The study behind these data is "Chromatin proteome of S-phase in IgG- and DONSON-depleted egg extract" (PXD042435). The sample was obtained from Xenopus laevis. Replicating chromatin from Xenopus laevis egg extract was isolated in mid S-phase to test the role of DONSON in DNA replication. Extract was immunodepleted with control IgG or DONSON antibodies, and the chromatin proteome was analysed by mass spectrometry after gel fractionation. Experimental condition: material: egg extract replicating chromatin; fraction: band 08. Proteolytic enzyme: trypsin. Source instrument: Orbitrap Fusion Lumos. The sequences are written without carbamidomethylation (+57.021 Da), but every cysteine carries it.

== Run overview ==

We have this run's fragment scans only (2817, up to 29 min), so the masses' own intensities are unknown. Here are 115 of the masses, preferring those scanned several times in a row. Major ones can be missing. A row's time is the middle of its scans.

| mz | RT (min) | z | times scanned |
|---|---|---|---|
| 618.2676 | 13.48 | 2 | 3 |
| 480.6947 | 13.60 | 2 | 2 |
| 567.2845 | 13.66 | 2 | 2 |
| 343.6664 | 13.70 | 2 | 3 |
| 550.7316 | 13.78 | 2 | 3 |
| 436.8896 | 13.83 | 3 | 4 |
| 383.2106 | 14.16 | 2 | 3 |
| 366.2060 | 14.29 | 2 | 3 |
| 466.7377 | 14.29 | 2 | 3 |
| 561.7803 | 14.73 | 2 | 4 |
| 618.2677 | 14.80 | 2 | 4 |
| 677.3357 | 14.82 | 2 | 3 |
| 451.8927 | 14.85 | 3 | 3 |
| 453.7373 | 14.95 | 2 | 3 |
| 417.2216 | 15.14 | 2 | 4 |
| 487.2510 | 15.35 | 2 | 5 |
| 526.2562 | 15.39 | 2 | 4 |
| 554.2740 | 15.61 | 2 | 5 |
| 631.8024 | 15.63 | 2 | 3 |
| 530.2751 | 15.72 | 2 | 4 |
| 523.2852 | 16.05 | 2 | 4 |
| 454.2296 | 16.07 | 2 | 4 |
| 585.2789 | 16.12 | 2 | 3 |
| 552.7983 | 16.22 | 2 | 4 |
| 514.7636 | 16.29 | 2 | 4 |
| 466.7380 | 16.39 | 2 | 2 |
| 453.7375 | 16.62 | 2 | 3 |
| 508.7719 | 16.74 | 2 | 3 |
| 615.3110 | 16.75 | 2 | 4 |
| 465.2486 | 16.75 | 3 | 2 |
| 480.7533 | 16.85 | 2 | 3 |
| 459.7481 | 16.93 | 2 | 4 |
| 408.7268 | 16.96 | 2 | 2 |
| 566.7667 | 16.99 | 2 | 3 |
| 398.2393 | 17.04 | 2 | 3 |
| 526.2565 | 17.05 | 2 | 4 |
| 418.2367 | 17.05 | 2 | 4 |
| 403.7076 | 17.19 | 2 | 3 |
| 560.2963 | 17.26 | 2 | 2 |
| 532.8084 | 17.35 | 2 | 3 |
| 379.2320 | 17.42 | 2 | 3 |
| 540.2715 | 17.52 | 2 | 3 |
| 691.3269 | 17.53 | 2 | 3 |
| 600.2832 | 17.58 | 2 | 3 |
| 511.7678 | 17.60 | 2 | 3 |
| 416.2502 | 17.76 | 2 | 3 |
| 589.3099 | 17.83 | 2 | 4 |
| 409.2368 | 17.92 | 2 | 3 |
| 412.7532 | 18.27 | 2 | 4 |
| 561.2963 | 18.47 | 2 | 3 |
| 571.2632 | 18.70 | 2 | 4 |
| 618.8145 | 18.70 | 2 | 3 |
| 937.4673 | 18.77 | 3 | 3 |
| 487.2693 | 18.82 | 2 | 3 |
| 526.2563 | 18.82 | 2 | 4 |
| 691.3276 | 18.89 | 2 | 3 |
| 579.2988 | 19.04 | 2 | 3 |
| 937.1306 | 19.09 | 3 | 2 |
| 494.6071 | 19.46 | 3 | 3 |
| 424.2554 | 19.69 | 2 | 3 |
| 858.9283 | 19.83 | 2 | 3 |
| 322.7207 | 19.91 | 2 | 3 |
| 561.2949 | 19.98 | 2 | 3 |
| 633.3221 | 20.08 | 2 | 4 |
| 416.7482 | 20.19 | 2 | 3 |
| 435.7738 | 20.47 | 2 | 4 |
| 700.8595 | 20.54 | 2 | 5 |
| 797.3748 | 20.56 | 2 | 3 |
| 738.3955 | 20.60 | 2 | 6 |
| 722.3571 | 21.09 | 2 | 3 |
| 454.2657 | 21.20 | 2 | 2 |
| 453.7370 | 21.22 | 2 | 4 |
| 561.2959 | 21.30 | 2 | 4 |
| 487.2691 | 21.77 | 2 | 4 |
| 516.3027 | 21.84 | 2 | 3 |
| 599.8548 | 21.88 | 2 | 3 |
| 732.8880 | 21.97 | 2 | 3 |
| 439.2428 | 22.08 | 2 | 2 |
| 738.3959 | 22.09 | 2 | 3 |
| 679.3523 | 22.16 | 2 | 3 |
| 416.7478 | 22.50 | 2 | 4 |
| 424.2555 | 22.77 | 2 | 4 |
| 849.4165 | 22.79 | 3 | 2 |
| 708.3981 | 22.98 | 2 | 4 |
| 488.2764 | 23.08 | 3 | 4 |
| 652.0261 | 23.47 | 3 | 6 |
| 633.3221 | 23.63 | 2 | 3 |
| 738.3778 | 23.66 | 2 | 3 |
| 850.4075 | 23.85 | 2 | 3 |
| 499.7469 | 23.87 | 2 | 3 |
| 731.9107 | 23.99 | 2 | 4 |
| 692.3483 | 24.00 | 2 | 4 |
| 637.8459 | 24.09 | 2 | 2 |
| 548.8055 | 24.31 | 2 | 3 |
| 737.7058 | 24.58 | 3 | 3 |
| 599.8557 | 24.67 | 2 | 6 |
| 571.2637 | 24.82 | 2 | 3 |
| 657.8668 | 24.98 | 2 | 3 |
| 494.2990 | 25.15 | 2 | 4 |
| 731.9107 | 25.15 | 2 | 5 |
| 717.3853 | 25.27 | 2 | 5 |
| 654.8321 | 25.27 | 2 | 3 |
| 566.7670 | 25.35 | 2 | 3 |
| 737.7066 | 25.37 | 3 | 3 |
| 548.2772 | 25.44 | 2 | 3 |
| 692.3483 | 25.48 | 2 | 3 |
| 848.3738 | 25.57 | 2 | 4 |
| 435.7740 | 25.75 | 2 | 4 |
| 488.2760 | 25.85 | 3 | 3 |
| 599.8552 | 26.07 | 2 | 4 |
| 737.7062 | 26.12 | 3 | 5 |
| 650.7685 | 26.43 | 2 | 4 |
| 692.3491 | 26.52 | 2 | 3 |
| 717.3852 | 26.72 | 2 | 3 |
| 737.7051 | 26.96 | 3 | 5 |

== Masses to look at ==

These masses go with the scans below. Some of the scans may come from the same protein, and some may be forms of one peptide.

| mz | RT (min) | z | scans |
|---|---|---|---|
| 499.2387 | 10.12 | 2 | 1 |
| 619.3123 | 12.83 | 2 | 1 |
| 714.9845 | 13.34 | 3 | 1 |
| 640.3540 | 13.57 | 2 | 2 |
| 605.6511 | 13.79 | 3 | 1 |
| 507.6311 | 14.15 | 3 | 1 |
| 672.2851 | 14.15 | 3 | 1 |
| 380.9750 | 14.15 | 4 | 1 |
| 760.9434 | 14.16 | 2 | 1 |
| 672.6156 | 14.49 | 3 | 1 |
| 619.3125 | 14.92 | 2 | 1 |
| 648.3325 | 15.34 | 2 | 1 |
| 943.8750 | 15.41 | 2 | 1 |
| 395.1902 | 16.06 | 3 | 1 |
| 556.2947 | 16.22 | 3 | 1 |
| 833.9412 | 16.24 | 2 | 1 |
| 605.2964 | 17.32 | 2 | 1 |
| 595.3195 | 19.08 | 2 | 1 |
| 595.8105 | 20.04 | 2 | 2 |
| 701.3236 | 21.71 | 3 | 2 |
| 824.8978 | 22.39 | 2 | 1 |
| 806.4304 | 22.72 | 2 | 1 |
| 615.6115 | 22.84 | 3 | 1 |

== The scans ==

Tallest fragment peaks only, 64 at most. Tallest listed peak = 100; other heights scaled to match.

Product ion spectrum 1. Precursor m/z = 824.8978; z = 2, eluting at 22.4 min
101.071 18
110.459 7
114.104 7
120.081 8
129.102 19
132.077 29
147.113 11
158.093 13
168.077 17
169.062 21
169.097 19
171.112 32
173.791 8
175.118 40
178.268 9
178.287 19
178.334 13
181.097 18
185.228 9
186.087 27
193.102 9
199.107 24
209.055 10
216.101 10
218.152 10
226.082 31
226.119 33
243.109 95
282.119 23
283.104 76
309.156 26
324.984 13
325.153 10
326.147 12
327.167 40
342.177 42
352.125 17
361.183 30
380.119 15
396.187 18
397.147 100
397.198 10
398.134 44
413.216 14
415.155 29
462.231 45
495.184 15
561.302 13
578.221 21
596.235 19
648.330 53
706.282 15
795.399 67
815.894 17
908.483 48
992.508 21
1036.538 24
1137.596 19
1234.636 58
Interpretation: QGNDPTQIFSVTGER - confident
Source protein: MGC154553 protein (nup43.S, Q05AW3)
Fragment assignments:
a1: 101.071
imm. F: 120.081
a2: 158.093
b2-H2O: 168.077
b2-NH3: 169.062
PT-CO internal: 171.112
y1: 175.118
PT-H2O internal: 181.097
b2: 186.087
PT internal: 199.107
b3-H2O: 282.119
b3-NH3: 283.104
PTQ-H2O internal: 309.156
PTQ internal: 327.167
y3: 361.183
b4-H2O: 397.147
b4-NH3: 398.134
b4: 415.155
y4: 462.231
b5-NH3: 495.184
y5: 561.302
b6-NH3: 596.235
y6: 648.330
y7: 795.399
p-H2O++: 815.894
y8: 908.483
y9: 1036.538
y10: 1137.596
y11: 1234.636

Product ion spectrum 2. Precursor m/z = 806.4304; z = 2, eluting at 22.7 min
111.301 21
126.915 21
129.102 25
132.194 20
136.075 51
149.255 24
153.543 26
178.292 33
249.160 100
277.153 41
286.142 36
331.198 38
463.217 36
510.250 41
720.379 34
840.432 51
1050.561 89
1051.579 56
Interpretation: LYEGVPLPFHQPSK - probable
Source protein: DNA polymerase alpha subunit B (XELAEV_18022123mg, A0A974D4I5)
Fragment assignments:
y1-H2O: 129.102
imm. Y: 136.075
a2: 249.160
b2: 277.153
y3: 331.198
b4: 463.217
PLPFHQ internal: 720.379
y7: 840.432
y9: 1050.561

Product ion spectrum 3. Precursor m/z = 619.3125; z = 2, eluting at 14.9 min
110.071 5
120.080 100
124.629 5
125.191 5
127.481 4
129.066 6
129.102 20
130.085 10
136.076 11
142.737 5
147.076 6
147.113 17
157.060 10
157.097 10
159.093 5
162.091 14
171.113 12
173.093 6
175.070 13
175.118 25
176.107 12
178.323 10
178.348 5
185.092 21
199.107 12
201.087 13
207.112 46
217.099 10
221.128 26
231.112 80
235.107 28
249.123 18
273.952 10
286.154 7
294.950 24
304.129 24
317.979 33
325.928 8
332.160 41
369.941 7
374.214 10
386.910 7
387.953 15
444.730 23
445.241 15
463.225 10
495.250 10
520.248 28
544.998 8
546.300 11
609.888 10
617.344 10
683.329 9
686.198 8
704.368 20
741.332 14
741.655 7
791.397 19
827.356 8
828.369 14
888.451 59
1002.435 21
Interpretation: FTTPSSATAAQR - confident
Source protein: Aurora kinase B-A (aurkb-a, Q6DE08)
Fragment assignments:
imm. F: 120.080
SS-CO internal: 147.076
SS-H2O internal: 157.060
PS-CO internal: 157.097
TP-CO internal: 171.113
AT internal: 173.093
SS internal: 175.070
y1: 175.118
PS internal: 185.092
TP internal: 199.107
a2: 221.128
b2-H2O: 231.112
b2: 249.123
y2-NH3: 286.154
b3-H2O: 332.160
y3: 374.214
y9++: 444.730
y10++: 495.250
y5: 546.300
y7: 704.368
y8: 791.397
y9: 888.451

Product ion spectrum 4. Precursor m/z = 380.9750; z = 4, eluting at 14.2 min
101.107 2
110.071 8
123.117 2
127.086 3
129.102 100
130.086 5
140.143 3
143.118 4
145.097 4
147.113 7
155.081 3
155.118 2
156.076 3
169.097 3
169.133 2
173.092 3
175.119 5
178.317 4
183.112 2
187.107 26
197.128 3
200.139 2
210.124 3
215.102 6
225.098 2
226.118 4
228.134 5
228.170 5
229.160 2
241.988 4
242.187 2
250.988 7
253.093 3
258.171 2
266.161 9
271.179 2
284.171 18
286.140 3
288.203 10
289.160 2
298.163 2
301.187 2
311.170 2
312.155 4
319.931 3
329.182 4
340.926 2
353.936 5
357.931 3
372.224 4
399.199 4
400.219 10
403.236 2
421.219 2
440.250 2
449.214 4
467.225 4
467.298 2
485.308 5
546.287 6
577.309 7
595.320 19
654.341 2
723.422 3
Interpretation: IKATAVDVKPVDHK - confident
Source protein: Replication protein A 70 kDa DNA-binding subunit (rpa1, Q01588)
Fragment assignments:
imm. K: 101.107
imm. H: 110.071
y1-H2O: 129.102
y1-NH3: 130.086
y1: 147.113
b2: 242.187
y2-H2O: 266.161
y2: 284.171
AVD internal: 286.140
y5-H2O++: 289.160
y5++: 298.163
KAT internal: 301.187
PVD internal: 312.155
KATA internal: 372.224
y3: 399.199
y7-NH3++: 403.236
DVKP internal: 440.250
PVDH internal: 449.214
b5-H2O: 467.298
b5: 485.308
y5-H2O: 577.309
y5: 595.320
y6: 723.422

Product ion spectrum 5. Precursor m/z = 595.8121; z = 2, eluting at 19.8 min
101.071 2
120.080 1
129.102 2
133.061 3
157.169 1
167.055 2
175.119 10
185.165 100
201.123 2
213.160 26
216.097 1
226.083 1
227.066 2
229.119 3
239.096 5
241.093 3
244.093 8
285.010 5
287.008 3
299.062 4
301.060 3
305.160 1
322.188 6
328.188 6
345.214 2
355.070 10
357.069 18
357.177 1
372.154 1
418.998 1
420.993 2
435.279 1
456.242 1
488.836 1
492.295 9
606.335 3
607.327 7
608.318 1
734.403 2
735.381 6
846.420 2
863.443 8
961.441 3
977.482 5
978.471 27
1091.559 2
Interpretation: VIDQQN(+0.98)GLFR - probable
Source protein: Replication protein A 70 kDa DNA-binding subunit (rpa1, Q01588)
Fragment assignments:
imm. Q: 101.071
imm. F: 120.080
y1: 175.119
a2: 185.165
ID-CO internal: 201.123
b2: 213.160
DQ-CO internal: 216.097
ID internal: 229.119
DQ internal: 244.093
y2-NH3: 305.160
y2: 322.188
b3: 328.188
IDQ internal: 357.177
DQQ internal: 372.154
y3: 435.279
b4: 456.242
y4: 492.295
y5: 607.327
y6: 735.381
y7-NH3: 846.420
y7: 863.443
y8-NH3: 961.441
y8: 978.471
y9: 1091.559

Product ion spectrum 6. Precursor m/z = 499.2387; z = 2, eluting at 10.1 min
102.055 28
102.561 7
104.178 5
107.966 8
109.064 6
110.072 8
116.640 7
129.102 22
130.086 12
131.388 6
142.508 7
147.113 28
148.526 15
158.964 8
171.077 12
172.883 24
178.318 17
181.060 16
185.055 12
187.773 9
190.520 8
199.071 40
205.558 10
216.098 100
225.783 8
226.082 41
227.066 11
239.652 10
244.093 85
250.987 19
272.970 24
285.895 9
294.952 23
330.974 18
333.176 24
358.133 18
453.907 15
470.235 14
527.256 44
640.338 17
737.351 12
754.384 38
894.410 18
Interpretation: NENLGHGEK - confident
Source protein: Replication protein A 70 kDa DNA-binding subunit (rpa1, Q01588)
Fragment assignments:
imm. E: 102.055
imm. H: 110.072
y1-H2O: 129.102
y1-NH3: 130.086
y1: 147.113
a2: 216.098
b2-H2O: 226.082
b2-NH3: 227.066
b2: 244.093
y3: 333.176
b3: 358.133
y4: 470.235
y5: 527.256
y6: 640.338
y7-NH3: 737.351
y7: 754.384

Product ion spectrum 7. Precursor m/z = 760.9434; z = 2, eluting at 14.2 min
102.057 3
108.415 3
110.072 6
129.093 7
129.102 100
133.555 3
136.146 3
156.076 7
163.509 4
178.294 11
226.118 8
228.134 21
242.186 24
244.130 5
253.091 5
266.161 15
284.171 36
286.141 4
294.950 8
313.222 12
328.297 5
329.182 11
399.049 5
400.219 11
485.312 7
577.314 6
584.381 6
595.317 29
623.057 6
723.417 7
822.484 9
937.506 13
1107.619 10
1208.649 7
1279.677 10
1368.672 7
Same neutral mass as scan 4, in a different charge state and at about the same time. Shared peaks include scan 4's b2, b5, y2, y5 and y6.
Interpretation: IKATAVDVKPVDHK - confident
Source protein: Replication protein A 70 kDa DNA-binding subunit (rpa1, Q01588)
Fragment assignments:
imm. H: 110.072
y1-H2O: 129.102
ATA-H2O internal: 226.118
b2: 242.186
ATA internal: 244.130
DH internal: 253.091
y2-H2O: 266.161
y2: 284.171
AVD internal: 286.141
b3: 313.222
b5: 485.312
y5-H2O: 577.314
b6: 584.381
y5: 595.317
y6: 723.417
y7: 822.484
y8: 937.506
y10: 1107.619
y11: 1208.649
y12: 1279.677

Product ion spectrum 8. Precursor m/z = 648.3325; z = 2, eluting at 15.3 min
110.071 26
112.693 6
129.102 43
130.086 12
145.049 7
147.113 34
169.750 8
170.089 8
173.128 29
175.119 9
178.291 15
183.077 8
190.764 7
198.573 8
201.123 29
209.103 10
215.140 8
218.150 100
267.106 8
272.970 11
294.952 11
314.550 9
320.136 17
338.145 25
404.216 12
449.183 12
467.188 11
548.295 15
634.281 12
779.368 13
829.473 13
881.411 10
Interpretation: EAHEQLAIADAK - confident
Source protein: Nucleolar protein 58 (nop58.L, Q0P3Q8)
Fragment assignments:
imm. H: 110.071
y1-H2O: 129.102
y1-NH3: 130.086
y1: 147.113
b2-H2O: 183.077
y2-NH3: 201.123
AH internal: 209.103
y2: 218.150
HE internal: 267.106
b3-H2O: 320.136
b3: 338.145
y4: 404.216
b4: 467.188
y10++: 548.295
b7: 779.368
y8: 829.473

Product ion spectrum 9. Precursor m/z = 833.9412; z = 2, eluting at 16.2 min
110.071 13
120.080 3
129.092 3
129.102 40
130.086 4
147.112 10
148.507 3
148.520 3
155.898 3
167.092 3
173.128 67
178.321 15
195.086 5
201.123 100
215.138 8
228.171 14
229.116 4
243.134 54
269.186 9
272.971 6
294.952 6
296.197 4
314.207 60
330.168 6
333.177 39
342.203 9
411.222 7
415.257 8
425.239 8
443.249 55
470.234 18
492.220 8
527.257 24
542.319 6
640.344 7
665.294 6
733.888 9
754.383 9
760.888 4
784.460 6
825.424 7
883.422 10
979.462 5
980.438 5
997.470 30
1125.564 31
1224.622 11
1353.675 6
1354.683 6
Compared with scan 6, this peptide measures about 669.40 Da heavier. Recurring here: that scan's y1, y3, y4, y5, y6 and y7.
Interpretation: SLLEVKNENLGHGEK - confident
Source protein: Replication protein A 70 kDa DNA-binding subunit (rpa1, Q01588)
Fragment assignments:
imm. H: 110.071
y1-H2O: 129.102
y1-NH3: 130.086
y1: 147.112
GH-CO internal: 167.092
a2: 173.128
GH internal: 195.086
b2: 201.123
LE-CO internal: 215.138
VK internal: 228.171
EV internal: 229.116
LE internal: 243.134
b3-H2O: 296.197
b3: 314.207
y3: 333.177
LEV internal: 342.203
a4: 415.257
b4-H2O: 425.239
b4: 443.249
y4: 470.234
y5: 527.257
b5: 542.319
y6: 640.344
y13++: 733.888
y7: 754.383
b14++: 760.888
b7: 784.460
p-NH3++: 825.424
y8: 883.422
y9-H2O: 979.462
y9-NH3: 980.438
y9: 997.470
y10: 1125.564
y11: 1224.622
y12: 1353.675
y12 isotope: 1354.683

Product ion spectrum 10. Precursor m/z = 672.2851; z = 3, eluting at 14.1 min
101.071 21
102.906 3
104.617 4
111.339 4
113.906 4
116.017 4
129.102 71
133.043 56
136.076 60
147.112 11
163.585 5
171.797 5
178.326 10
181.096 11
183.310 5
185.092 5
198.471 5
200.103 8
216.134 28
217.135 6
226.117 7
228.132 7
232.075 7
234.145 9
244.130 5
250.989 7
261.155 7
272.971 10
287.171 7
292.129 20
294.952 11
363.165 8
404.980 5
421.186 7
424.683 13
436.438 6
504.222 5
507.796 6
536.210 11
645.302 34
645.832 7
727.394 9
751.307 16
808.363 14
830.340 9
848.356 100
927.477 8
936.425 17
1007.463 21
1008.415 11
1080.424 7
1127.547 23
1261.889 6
Interpretation: KENCLYQACPSQDCNK - confident
Source protein: Replication protein A 70 kDa DNA-binding subunit (rpa1, Q01588)
Fragment assignments:
imm. Q: 101.071
y1-H2O: 129.102
imm. C(cam): 133.043
imm. Y: 136.076
y1: 147.112
PS internal: 185.092
QA internal: 200.103
AC internal: 232.075
y2-NH3: 244.130
y2: 261.155
YQ internal: 292.129
YQA internal: 363.165
y3: 421.186
y7++: 424.683
y4: 536.210
b5: 645.302
y6: 751.307
b6: 808.363
y7-H2O: 830.340
y7: 848.356
b7: 936.425
b8: 1007.463

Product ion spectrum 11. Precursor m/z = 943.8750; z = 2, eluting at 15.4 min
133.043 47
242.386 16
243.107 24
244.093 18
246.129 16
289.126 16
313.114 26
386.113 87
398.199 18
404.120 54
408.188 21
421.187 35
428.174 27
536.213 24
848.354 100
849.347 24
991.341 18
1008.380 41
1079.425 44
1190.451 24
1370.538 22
Compared with scan 10, this peptide measures about 128.10 Da lighter. The peaks in common include that scan's y3, y4 and y7.
Interpretation: ENCLYQACPSQDCNK - confident
Source protein: Replication protein A 70 kDa DNA-binding subunit (rpa1, Q01588)
Fragment assignments:
imm. C(cam): 133.043
b2: 244.093
b3-H2O: 386.113
b3: 404.120
y3: 421.187
PSQD internal: 428.174
y4: 536.213
y7: 848.354
y8-NH3: 991.341
y8: 1008.380
y9: 1079.425
y10-NH3: 1190.451
y11: 1370.538

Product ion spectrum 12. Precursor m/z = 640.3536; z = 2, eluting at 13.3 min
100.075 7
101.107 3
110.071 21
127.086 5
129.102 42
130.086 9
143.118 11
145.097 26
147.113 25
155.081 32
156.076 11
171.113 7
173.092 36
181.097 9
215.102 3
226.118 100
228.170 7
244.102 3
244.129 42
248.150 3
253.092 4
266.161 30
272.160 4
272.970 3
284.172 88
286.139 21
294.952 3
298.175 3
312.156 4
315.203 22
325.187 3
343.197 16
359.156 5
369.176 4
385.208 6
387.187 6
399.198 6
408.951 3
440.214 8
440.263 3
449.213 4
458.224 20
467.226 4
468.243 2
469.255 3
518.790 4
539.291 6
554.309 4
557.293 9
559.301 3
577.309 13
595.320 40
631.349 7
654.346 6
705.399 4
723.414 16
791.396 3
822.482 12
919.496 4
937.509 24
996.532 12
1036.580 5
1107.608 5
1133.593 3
Against scan 4, the neutral mass is about 241.18 Da lighter. Recurring here: scan 4's y1, y2, y3, y5 and y6. Moved by the same mass: that scan's b5 to 244.129 (b3 here).
Interpretation: ATAVDVKPVDHK - confident
Source protein: Replication protein A 70 kDa DNA-binding subunit (rpa1, Q01588)
Fragment assignments:
imm. K: 101.107
imm. H: 110.071
y1-H2O: 129.102
y1-NH3: 130.086
AV-CO internal: 143.118
a2: 145.097
y1: 147.113
b2-H2O: 155.081
AV internal: 171.113
b2: 173.092
VD internal: 215.102
b3-H2O: 226.118
VK internal: 228.170
b3: 244.129
DH internal: 253.092
y2-H2O: 266.161
TAV internal: 272.160
y2: 284.172
AVD internal: 286.139
PVD internal: 312.156
a4: 315.203
b4-H2O: 325.187
b4: 343.197
AVDV internal: 385.208
TAVD internal: 387.187
y3: 399.198
b5-H2O: 440.214
PVDH internal: 449.213
b5: 458.224
y8++: 469.255
y9++: 518.790
y10++: 554.309
b6: 557.293
y5-H2O: 577.309
y5: 595.320
p-H2O++: 631.349
y6-H2O: 705.399
y6: 723.414
y7: 822.482
y8-H2O: 919.496
y8: 937.509
b10: 996.532
y9: 1036.580
y10: 1107.608
b11: 1133.593

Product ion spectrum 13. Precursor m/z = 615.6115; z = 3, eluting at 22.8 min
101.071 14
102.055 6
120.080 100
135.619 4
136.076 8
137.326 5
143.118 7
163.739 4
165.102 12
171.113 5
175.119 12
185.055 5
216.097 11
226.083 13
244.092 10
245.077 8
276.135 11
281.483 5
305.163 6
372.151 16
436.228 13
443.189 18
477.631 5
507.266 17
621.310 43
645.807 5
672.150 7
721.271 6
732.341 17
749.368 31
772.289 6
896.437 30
Interpretation: NEQAYDEVFQNANFR - confident
Source protein: Replication protein A 70 kDa DNA-binding subunit (rpa1, Q01588)
Fragment assignments:
imm. Q: 101.071
imm. E: 102.055
imm. F: 120.080
imm. Y: 136.076
y1: 175.119
a2: 216.097
b2-H2O: 226.083
b2: 244.092
DE internal: 245.077
FQ internal: 276.135
y2-NH3: 305.163
b3: 372.151
y3: 436.228
b4: 443.189
y4: 507.266
y5: 621.310
b6: 721.271
y6-NH3: 732.341
y6: 749.368
y7: 896.437

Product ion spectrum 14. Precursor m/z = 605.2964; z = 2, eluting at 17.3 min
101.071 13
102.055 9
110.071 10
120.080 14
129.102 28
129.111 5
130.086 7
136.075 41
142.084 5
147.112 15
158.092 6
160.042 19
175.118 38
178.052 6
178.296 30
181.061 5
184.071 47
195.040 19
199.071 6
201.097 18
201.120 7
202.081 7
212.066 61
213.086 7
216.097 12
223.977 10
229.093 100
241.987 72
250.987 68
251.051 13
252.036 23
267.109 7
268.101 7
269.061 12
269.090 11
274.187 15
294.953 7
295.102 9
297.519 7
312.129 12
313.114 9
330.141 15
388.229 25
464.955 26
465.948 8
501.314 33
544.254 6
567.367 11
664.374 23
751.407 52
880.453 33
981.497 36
Interpretation: NNTESYLNVR - confident
Source protein: Serine/threonine-protein kinase PLK1 (plk1, P70032)
Fragment assignments:
imm. E: 102.055
imm. Y: 136.075
y1-NH3: 158.092
y1: 175.118
a2: 201.097
b2-NH3: 212.066
NT internal: 216.097
b2: 229.093
y2: 274.187
b3-H2O: 312.129
b3-NH3: 313.114
b3: 330.141
y3: 388.229
y4: 501.314
y5: 664.374
y6: 751.407
y7: 880.453
y8: 981.497

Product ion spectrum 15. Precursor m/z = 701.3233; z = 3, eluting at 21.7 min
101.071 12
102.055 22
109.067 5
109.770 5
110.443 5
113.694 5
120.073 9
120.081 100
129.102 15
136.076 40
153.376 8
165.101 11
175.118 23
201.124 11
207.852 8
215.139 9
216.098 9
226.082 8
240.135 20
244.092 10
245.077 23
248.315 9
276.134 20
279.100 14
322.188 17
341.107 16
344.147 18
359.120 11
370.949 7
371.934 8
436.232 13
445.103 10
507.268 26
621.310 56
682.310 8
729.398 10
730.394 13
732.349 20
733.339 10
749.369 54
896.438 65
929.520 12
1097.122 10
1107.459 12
Compared with scan 13, this peptide measures about 257.14 Da heavier. The peaks in common include scan 13's y1, y3, y4, y5, y6 and y7.
Interpretation: EKNEQAYDEVFQNANFR - confident
Source protein: Replication protein A 70 kDa DNA-binding subunit (rpa1, Q01588)
Fragment assignments:
imm. Q: 101.071
a1: 102.055
imm. F: 120.081
imm. Y: 136.076
y1: 175.118
NE-CO internal: 216.098
NE-H2O internal: 226.082
b2-H2O: 240.135
NE internal: 244.092
DE internal: 245.077
FQ internal: 276.134
YD internal: 279.100
y2: 322.188
DEV internal: 344.147
y3: 436.232
y4: 507.268
y5: 621.310
b6-H2O: 682.310
y6-NH3: 732.349
y6: 749.369
y7: 896.438
b9: 1107.459

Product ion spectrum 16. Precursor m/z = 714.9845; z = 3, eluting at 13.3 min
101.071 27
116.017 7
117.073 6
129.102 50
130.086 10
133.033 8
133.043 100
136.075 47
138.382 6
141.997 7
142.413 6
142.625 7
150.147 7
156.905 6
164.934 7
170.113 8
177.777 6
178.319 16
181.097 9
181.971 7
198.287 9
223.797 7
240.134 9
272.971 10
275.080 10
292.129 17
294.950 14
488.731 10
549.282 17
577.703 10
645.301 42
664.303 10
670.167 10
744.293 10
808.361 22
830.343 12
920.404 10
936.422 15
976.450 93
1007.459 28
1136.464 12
Relative to scan 10, this peptide measures about 128.10 Da heavier. The peaks in common include scan 10's b5, b6, b7 and b8. Shifted by that mass, divided by the ion's charge: that scan's y3 to 549.282 (y4 here), y4 to 664.303 (y5 here), y7 to 976.450 (y8 here), y7++ to 488.731 (y8++ here).
Interpretation: KENCLYQACPSQDCNKK - probable
Source protein: Replication protein A 70 kDa DNA-binding subunit (rpa1, Q01588)
Fragment assignments:
imm. Q: 101.071
y1-H2O: 129.102
y1-NH3: 130.086
imm. C(cam): 133.043
imm. Y: 136.075
b2-H2O: 240.134
NC internal: 275.080
YQ internal: 292.129
y8++: 488.731
y4: 549.282
b5: 645.301
y5: 664.303
b6: 808.361
b7: 936.422
y8: 976.450
b8: 1007.459
y9: 1136.464

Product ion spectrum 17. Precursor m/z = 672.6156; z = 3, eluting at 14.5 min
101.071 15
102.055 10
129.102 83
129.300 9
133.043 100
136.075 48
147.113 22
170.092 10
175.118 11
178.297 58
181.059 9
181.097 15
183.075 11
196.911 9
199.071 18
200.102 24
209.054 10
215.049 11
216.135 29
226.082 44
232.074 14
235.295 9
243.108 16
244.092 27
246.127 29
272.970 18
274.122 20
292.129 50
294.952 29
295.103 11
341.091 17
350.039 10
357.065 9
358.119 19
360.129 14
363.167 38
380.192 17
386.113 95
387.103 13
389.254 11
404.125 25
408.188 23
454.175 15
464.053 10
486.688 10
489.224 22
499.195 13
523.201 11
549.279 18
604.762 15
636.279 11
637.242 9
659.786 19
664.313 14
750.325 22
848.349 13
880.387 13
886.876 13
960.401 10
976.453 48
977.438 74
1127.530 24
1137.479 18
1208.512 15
Interpretation: ENCLYQACPSEDCNKK - confident
Source protein: Replication protein A 70 kDa DNA-binding subunit (rpa1, Q01588) (or a close relative)
Fragment assignments:
imm. Q: 101.071
a1: 102.055
y1-H2O: 129.102
imm. C(cam): 133.043
imm. Y: 136.075
y1: 147.113
b2-H2O: 226.082
b2: 244.092
YQA internal: 363.167
b3-H2O: 386.113
b3-NH3: 387.103
y3: 389.254
b3: 404.125
y8++: 489.224
b4-H2O: 499.195
YQAC internal: 523.201
y4: 549.279
y10++: 604.762
y11-H2O++: 659.786
y5: 664.313
y12++: 750.325
y7: 880.387
y14++: 886.876
y8-NH3: 960.401
y8: 977.438
y9: 1137.479
y10: 1208.512

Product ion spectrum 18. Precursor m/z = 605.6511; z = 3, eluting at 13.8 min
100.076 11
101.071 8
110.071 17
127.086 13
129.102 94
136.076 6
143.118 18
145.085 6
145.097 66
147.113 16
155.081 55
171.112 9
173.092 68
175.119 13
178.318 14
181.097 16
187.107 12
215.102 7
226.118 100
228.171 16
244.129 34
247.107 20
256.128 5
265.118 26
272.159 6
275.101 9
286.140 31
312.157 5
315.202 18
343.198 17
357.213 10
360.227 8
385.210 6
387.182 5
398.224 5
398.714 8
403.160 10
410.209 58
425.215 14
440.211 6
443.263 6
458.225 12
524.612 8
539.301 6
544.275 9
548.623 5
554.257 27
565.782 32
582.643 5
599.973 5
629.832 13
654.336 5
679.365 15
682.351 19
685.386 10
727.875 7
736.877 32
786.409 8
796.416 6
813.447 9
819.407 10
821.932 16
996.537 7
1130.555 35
Compared with scan 12, this peptide measures about 535.24 Da heavier. The peaks in common include that scan's b2, b3, b4, b5 and b10. Moved by the same mass, divided by the ion's charge: that scan's y1 to 682.351 (y5 here), y2 to 819.407 (y6 here), y5 to 1130.555 (y9 here), y8++ to 736.877 (y12++ here), y9++ to 786.409 (y13++ here).
Interpretation: ATAVDVKPVDHKEYSR - confident
Source protein: Replication protein A 70 kDa DNA-binding subunit (rpa1, Q01588)
Fragment assignments:
imm. H: 110.071
imm. Y: 136.076
AV-CO internal: 143.118
a2: 145.097
b2-H2O: 155.081
AV internal: 171.112
b2: 173.092
y1: 175.119
VD-CO internal: 187.107
VD internal: 215.102
b3-H2O: 226.118
VK internal: 228.171
b3: 244.129
TAV internal: 272.159
AVD internal: 286.140
PVD internal: 312.157
a4: 315.202
b4: 343.198
AVDV internal: 385.210
y6++: 410.209
y3: 425.215
b5-H2O: 440.211
b5: 458.225
y13+++: 524.612
y4: 554.257
y9++: 565.782
p-NH3+++: 599.973
y10++: 629.832
y11++: 679.365
y5: 682.351
b7: 685.386
y12-H2O++: 727.875
y12++: 736.877
y13++: 786.409
y6: 819.407
y14++: 821.932
b10: 996.537
y9: 1130.555

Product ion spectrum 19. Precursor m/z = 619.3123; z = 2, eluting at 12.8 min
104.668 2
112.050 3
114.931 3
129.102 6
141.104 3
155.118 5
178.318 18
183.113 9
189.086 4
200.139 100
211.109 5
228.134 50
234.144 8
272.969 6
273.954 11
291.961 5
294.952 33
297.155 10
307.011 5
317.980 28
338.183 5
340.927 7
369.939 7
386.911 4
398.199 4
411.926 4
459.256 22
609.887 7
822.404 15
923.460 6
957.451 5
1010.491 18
Interpretation: NLSTPEHPQSK - confident
Source protein: DNA polymerase alpha subunit B (XELAEV_18022123mg, A0A974D4I5)
Fragment assignments:
y1-H2O: 129.102
ST internal: 189.086
a2: 200.139
b2-NH3: 211.109
b2: 228.134
y2: 234.144
b3-H2O: 297.155
b4-H2O: 398.199
y4: 459.256
y7: 822.404
y8: 923.460
y9: 1010.491

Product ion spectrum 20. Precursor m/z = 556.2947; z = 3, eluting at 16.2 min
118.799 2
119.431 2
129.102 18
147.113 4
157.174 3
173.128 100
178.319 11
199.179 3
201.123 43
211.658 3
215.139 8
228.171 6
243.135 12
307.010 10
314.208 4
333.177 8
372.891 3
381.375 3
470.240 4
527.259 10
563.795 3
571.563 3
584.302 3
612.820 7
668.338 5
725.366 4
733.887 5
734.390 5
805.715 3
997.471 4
The same neutral mass as scan 9, in a different charge state and at about the same time. The peaks in common include that scan's b2, b3, y1, y3, y4, y5, y9 and y13++.
Interpretation: SLLEVKNENLGHGEK - confident
Source protein: Replication protein A 70 kDa DNA-binding subunit (rpa1, Q01588)
Fragment assignments:
y1-H2O: 129.102
y1: 147.113
a2: 173.128
b2: 201.123
LE-CO internal: 215.139
VK internal: 228.171
LE internal: 243.135
b3: 314.208
y3: 333.177
y4: 470.240
y5: 527.259
y11++: 612.820
y12-H2O++: 668.338
y13-NH3++: 725.366
y13++: 733.887
y13++ isotope: 734.390
y9: 997.471

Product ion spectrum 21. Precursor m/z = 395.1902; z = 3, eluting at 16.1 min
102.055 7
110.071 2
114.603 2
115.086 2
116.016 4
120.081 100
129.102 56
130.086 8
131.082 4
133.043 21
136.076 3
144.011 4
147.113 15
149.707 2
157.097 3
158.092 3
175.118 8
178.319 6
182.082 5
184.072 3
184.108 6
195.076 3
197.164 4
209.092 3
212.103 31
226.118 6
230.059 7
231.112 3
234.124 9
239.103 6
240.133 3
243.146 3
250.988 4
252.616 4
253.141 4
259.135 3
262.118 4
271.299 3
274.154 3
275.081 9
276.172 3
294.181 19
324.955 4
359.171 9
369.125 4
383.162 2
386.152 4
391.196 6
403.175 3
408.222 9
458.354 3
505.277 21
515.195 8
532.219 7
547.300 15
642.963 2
Interpretation: CNKEFPNFK - confident
Source protein: Replication protein A 70 kDa DNA-binding subunit (rpa1, Q01588)
Fragment assignments:
imm. E: 102.055
imm. F: 120.081
y1-H2O: 129.102
y1-NH3: 130.086
a1: 133.043
y1: 147.113
PN-CO internal: 184.108
PN internal: 212.103
NF-CO internal: 234.124
NK internal: 243.146
y4++: 253.141
NF internal: 262.118
b2: 275.081
y2-H2O: 276.172
y2: 294.181
FPN internal: 359.171
b3-NH3: 386.152
y6++: 391.196
b3: 403.175
y3: 408.222
y4: 505.277
b4-NH3: 515.195
b4: 532.219

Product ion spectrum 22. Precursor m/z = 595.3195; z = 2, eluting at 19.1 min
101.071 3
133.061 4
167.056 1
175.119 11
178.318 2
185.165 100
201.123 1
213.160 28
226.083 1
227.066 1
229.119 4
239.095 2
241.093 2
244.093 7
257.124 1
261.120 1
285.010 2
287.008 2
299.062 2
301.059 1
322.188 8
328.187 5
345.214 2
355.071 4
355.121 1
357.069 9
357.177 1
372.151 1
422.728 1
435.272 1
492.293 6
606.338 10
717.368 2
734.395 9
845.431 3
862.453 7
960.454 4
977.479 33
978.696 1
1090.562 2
Compared with scan 5, the neutral mass is about 0.99 Da lighter. Recurring here: that scan's b2, b3, y1, y2, y3 and y4. Shifted by that mass: scan 5's y5 to 606.338, y6 to 734.395, y7 to 862.453, y8 to 977.479, y9 to 1090.562.
Interpretation: VIDQQNGLFR - confident
Source protein: Replication protein A 70 kDa DNA-binding subunit (rpa1, Q01588)
Fragment assignments:
imm. Q: 101.071
y1: 175.119
a2: 185.165
ID-CO internal: 201.123
b2: 213.160
ID internal: 229.119
DQ internal: 244.093
QQ internal: 257.124
y2: 322.188
b3: 328.187
IDQ internal: 357.177
DQQ internal: 372.151
y3: 435.272
y4: 492.293
y5: 606.338
y6-NH3: 717.368
y6: 734.395
y7-NH3: 845.431
y7: 862.453
y8-NH3: 960.454
y8: 977.479
y9: 1090.562

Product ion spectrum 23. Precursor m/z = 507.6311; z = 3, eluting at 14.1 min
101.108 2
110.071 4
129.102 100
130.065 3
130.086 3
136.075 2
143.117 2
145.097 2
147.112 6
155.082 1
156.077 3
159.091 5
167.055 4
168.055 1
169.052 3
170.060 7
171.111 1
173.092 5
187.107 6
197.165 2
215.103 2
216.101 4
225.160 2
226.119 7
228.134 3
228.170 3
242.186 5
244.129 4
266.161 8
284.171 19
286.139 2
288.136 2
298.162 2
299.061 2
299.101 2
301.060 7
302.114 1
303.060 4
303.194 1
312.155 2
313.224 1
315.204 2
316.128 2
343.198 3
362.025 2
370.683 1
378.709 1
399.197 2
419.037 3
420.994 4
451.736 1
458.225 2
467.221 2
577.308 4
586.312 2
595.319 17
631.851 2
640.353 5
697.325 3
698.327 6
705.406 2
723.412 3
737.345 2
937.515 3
Same neutral mass as scan 4, in a different charge state and at about the same time. Shared peaks include scan 4's b2, y1, y2, y3, y5, y5++ and y6.
Interpretation: IKATAVDVKPVDHK - confident
Source protein: Replication protein A 70 kDa DNA-binding subunit (rpa1, Q01588)
Fragment assignments:
imm. K: 101.108
imm. H: 110.071
y1-H2O: 129.102
y1-NH3: 130.086
y1: 147.112
b2-NH3: 225.160
ATA-H2O internal: 226.119
b2: 242.186
ATA internal: 244.129
y2-H2O: 266.161
y2: 284.171
AVD internal: 286.139
y5++: 298.162
PVD internal: 312.155
b3: 313.224
DVK internal: 343.198
y3: 399.197
y5-H2O: 577.308
y5: 595.319
y12++: 640.353
y6-H2O: 705.406
y6: 723.412
y8: 937.515

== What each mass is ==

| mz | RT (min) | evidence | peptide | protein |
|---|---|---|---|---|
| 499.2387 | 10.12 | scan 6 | NENLGHGEK | rpa1 |
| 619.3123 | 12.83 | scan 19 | NLSTPEHPQSK | DNA polymerase alpha subunit B (A0A974D4I5) |
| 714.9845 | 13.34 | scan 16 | KENCLYQACPSQDCNKK | rpa1 |
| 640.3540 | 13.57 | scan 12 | ATAVDVKPVDHK | rpa1 |
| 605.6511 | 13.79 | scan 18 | ATAVDVKPVDHKEYSR | rpa1 |
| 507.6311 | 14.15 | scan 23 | IKATAVDVKPVDHK | rpa1 |
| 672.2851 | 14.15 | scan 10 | KENCLYQACPSQDCNK | rpa1 |
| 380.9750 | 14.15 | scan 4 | IKATAVDVKPVDHK | rpa1 |
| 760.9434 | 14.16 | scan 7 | IKATAVDVKPVDHK | rpa1 |
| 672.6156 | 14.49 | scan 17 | ENCLYQACPSEDCNKK | rpa1 (or a close relative) |
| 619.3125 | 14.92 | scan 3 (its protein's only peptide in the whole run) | FTTPSSATAAQR | aurkb-a (rests on one peptide) |
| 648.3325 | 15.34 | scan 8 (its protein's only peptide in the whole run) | EAHEQLAIADAK | nop58.L (rests on one peptide) |
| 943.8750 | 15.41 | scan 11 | ENCLYQACPSQDCNK | rpa1 |
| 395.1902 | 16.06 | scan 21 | CNKEFPNFK | rpa1 |
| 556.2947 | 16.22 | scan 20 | SLLEVKNENLGHGEK | rpa1 |
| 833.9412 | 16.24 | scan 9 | SLLEVKNENLGHGEK | rpa1 |
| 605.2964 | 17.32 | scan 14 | NNTESYLNVR | plk1 |
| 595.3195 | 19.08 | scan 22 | VIDQQNGLFR | rpa1 |
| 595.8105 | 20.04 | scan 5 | VIDQQN(+0.98)GLFR | rpa1 |
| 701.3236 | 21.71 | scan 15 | EKNEQAYDEVFQNANFR | rpa1 |
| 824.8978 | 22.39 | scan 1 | QGNDPTQIFSVTGER | nup43.S |
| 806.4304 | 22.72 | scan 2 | LYEGVPLPFHQPSK | DNA polymerase alpha subunit B (A0A974D4I5) |
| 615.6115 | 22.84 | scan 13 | NEQAYDEVFQNANFR | rpa1 |

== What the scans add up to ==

- Scans 2 and 19: 2 peptides of DNA polymerase alpha subunit B (XELAEV_18022123mg, A0A974D4I5). These scans cover residues 198-208 and 394-407 of its 673 residues.
- Scans 4, 5, 6, 7, 9, 10, 11, 12, 13, 15, 16, 17, 18, 20, 21, 22 and 23: 13 peptides of Replication protein A 70 kDa DNA-binding subunit (rpa1, Q01588). These scans cover residues 435-449, 464-490, 494-502, 543-559 and 578-595 of its 609 residues. 1 of the peptides could also come from a close relative.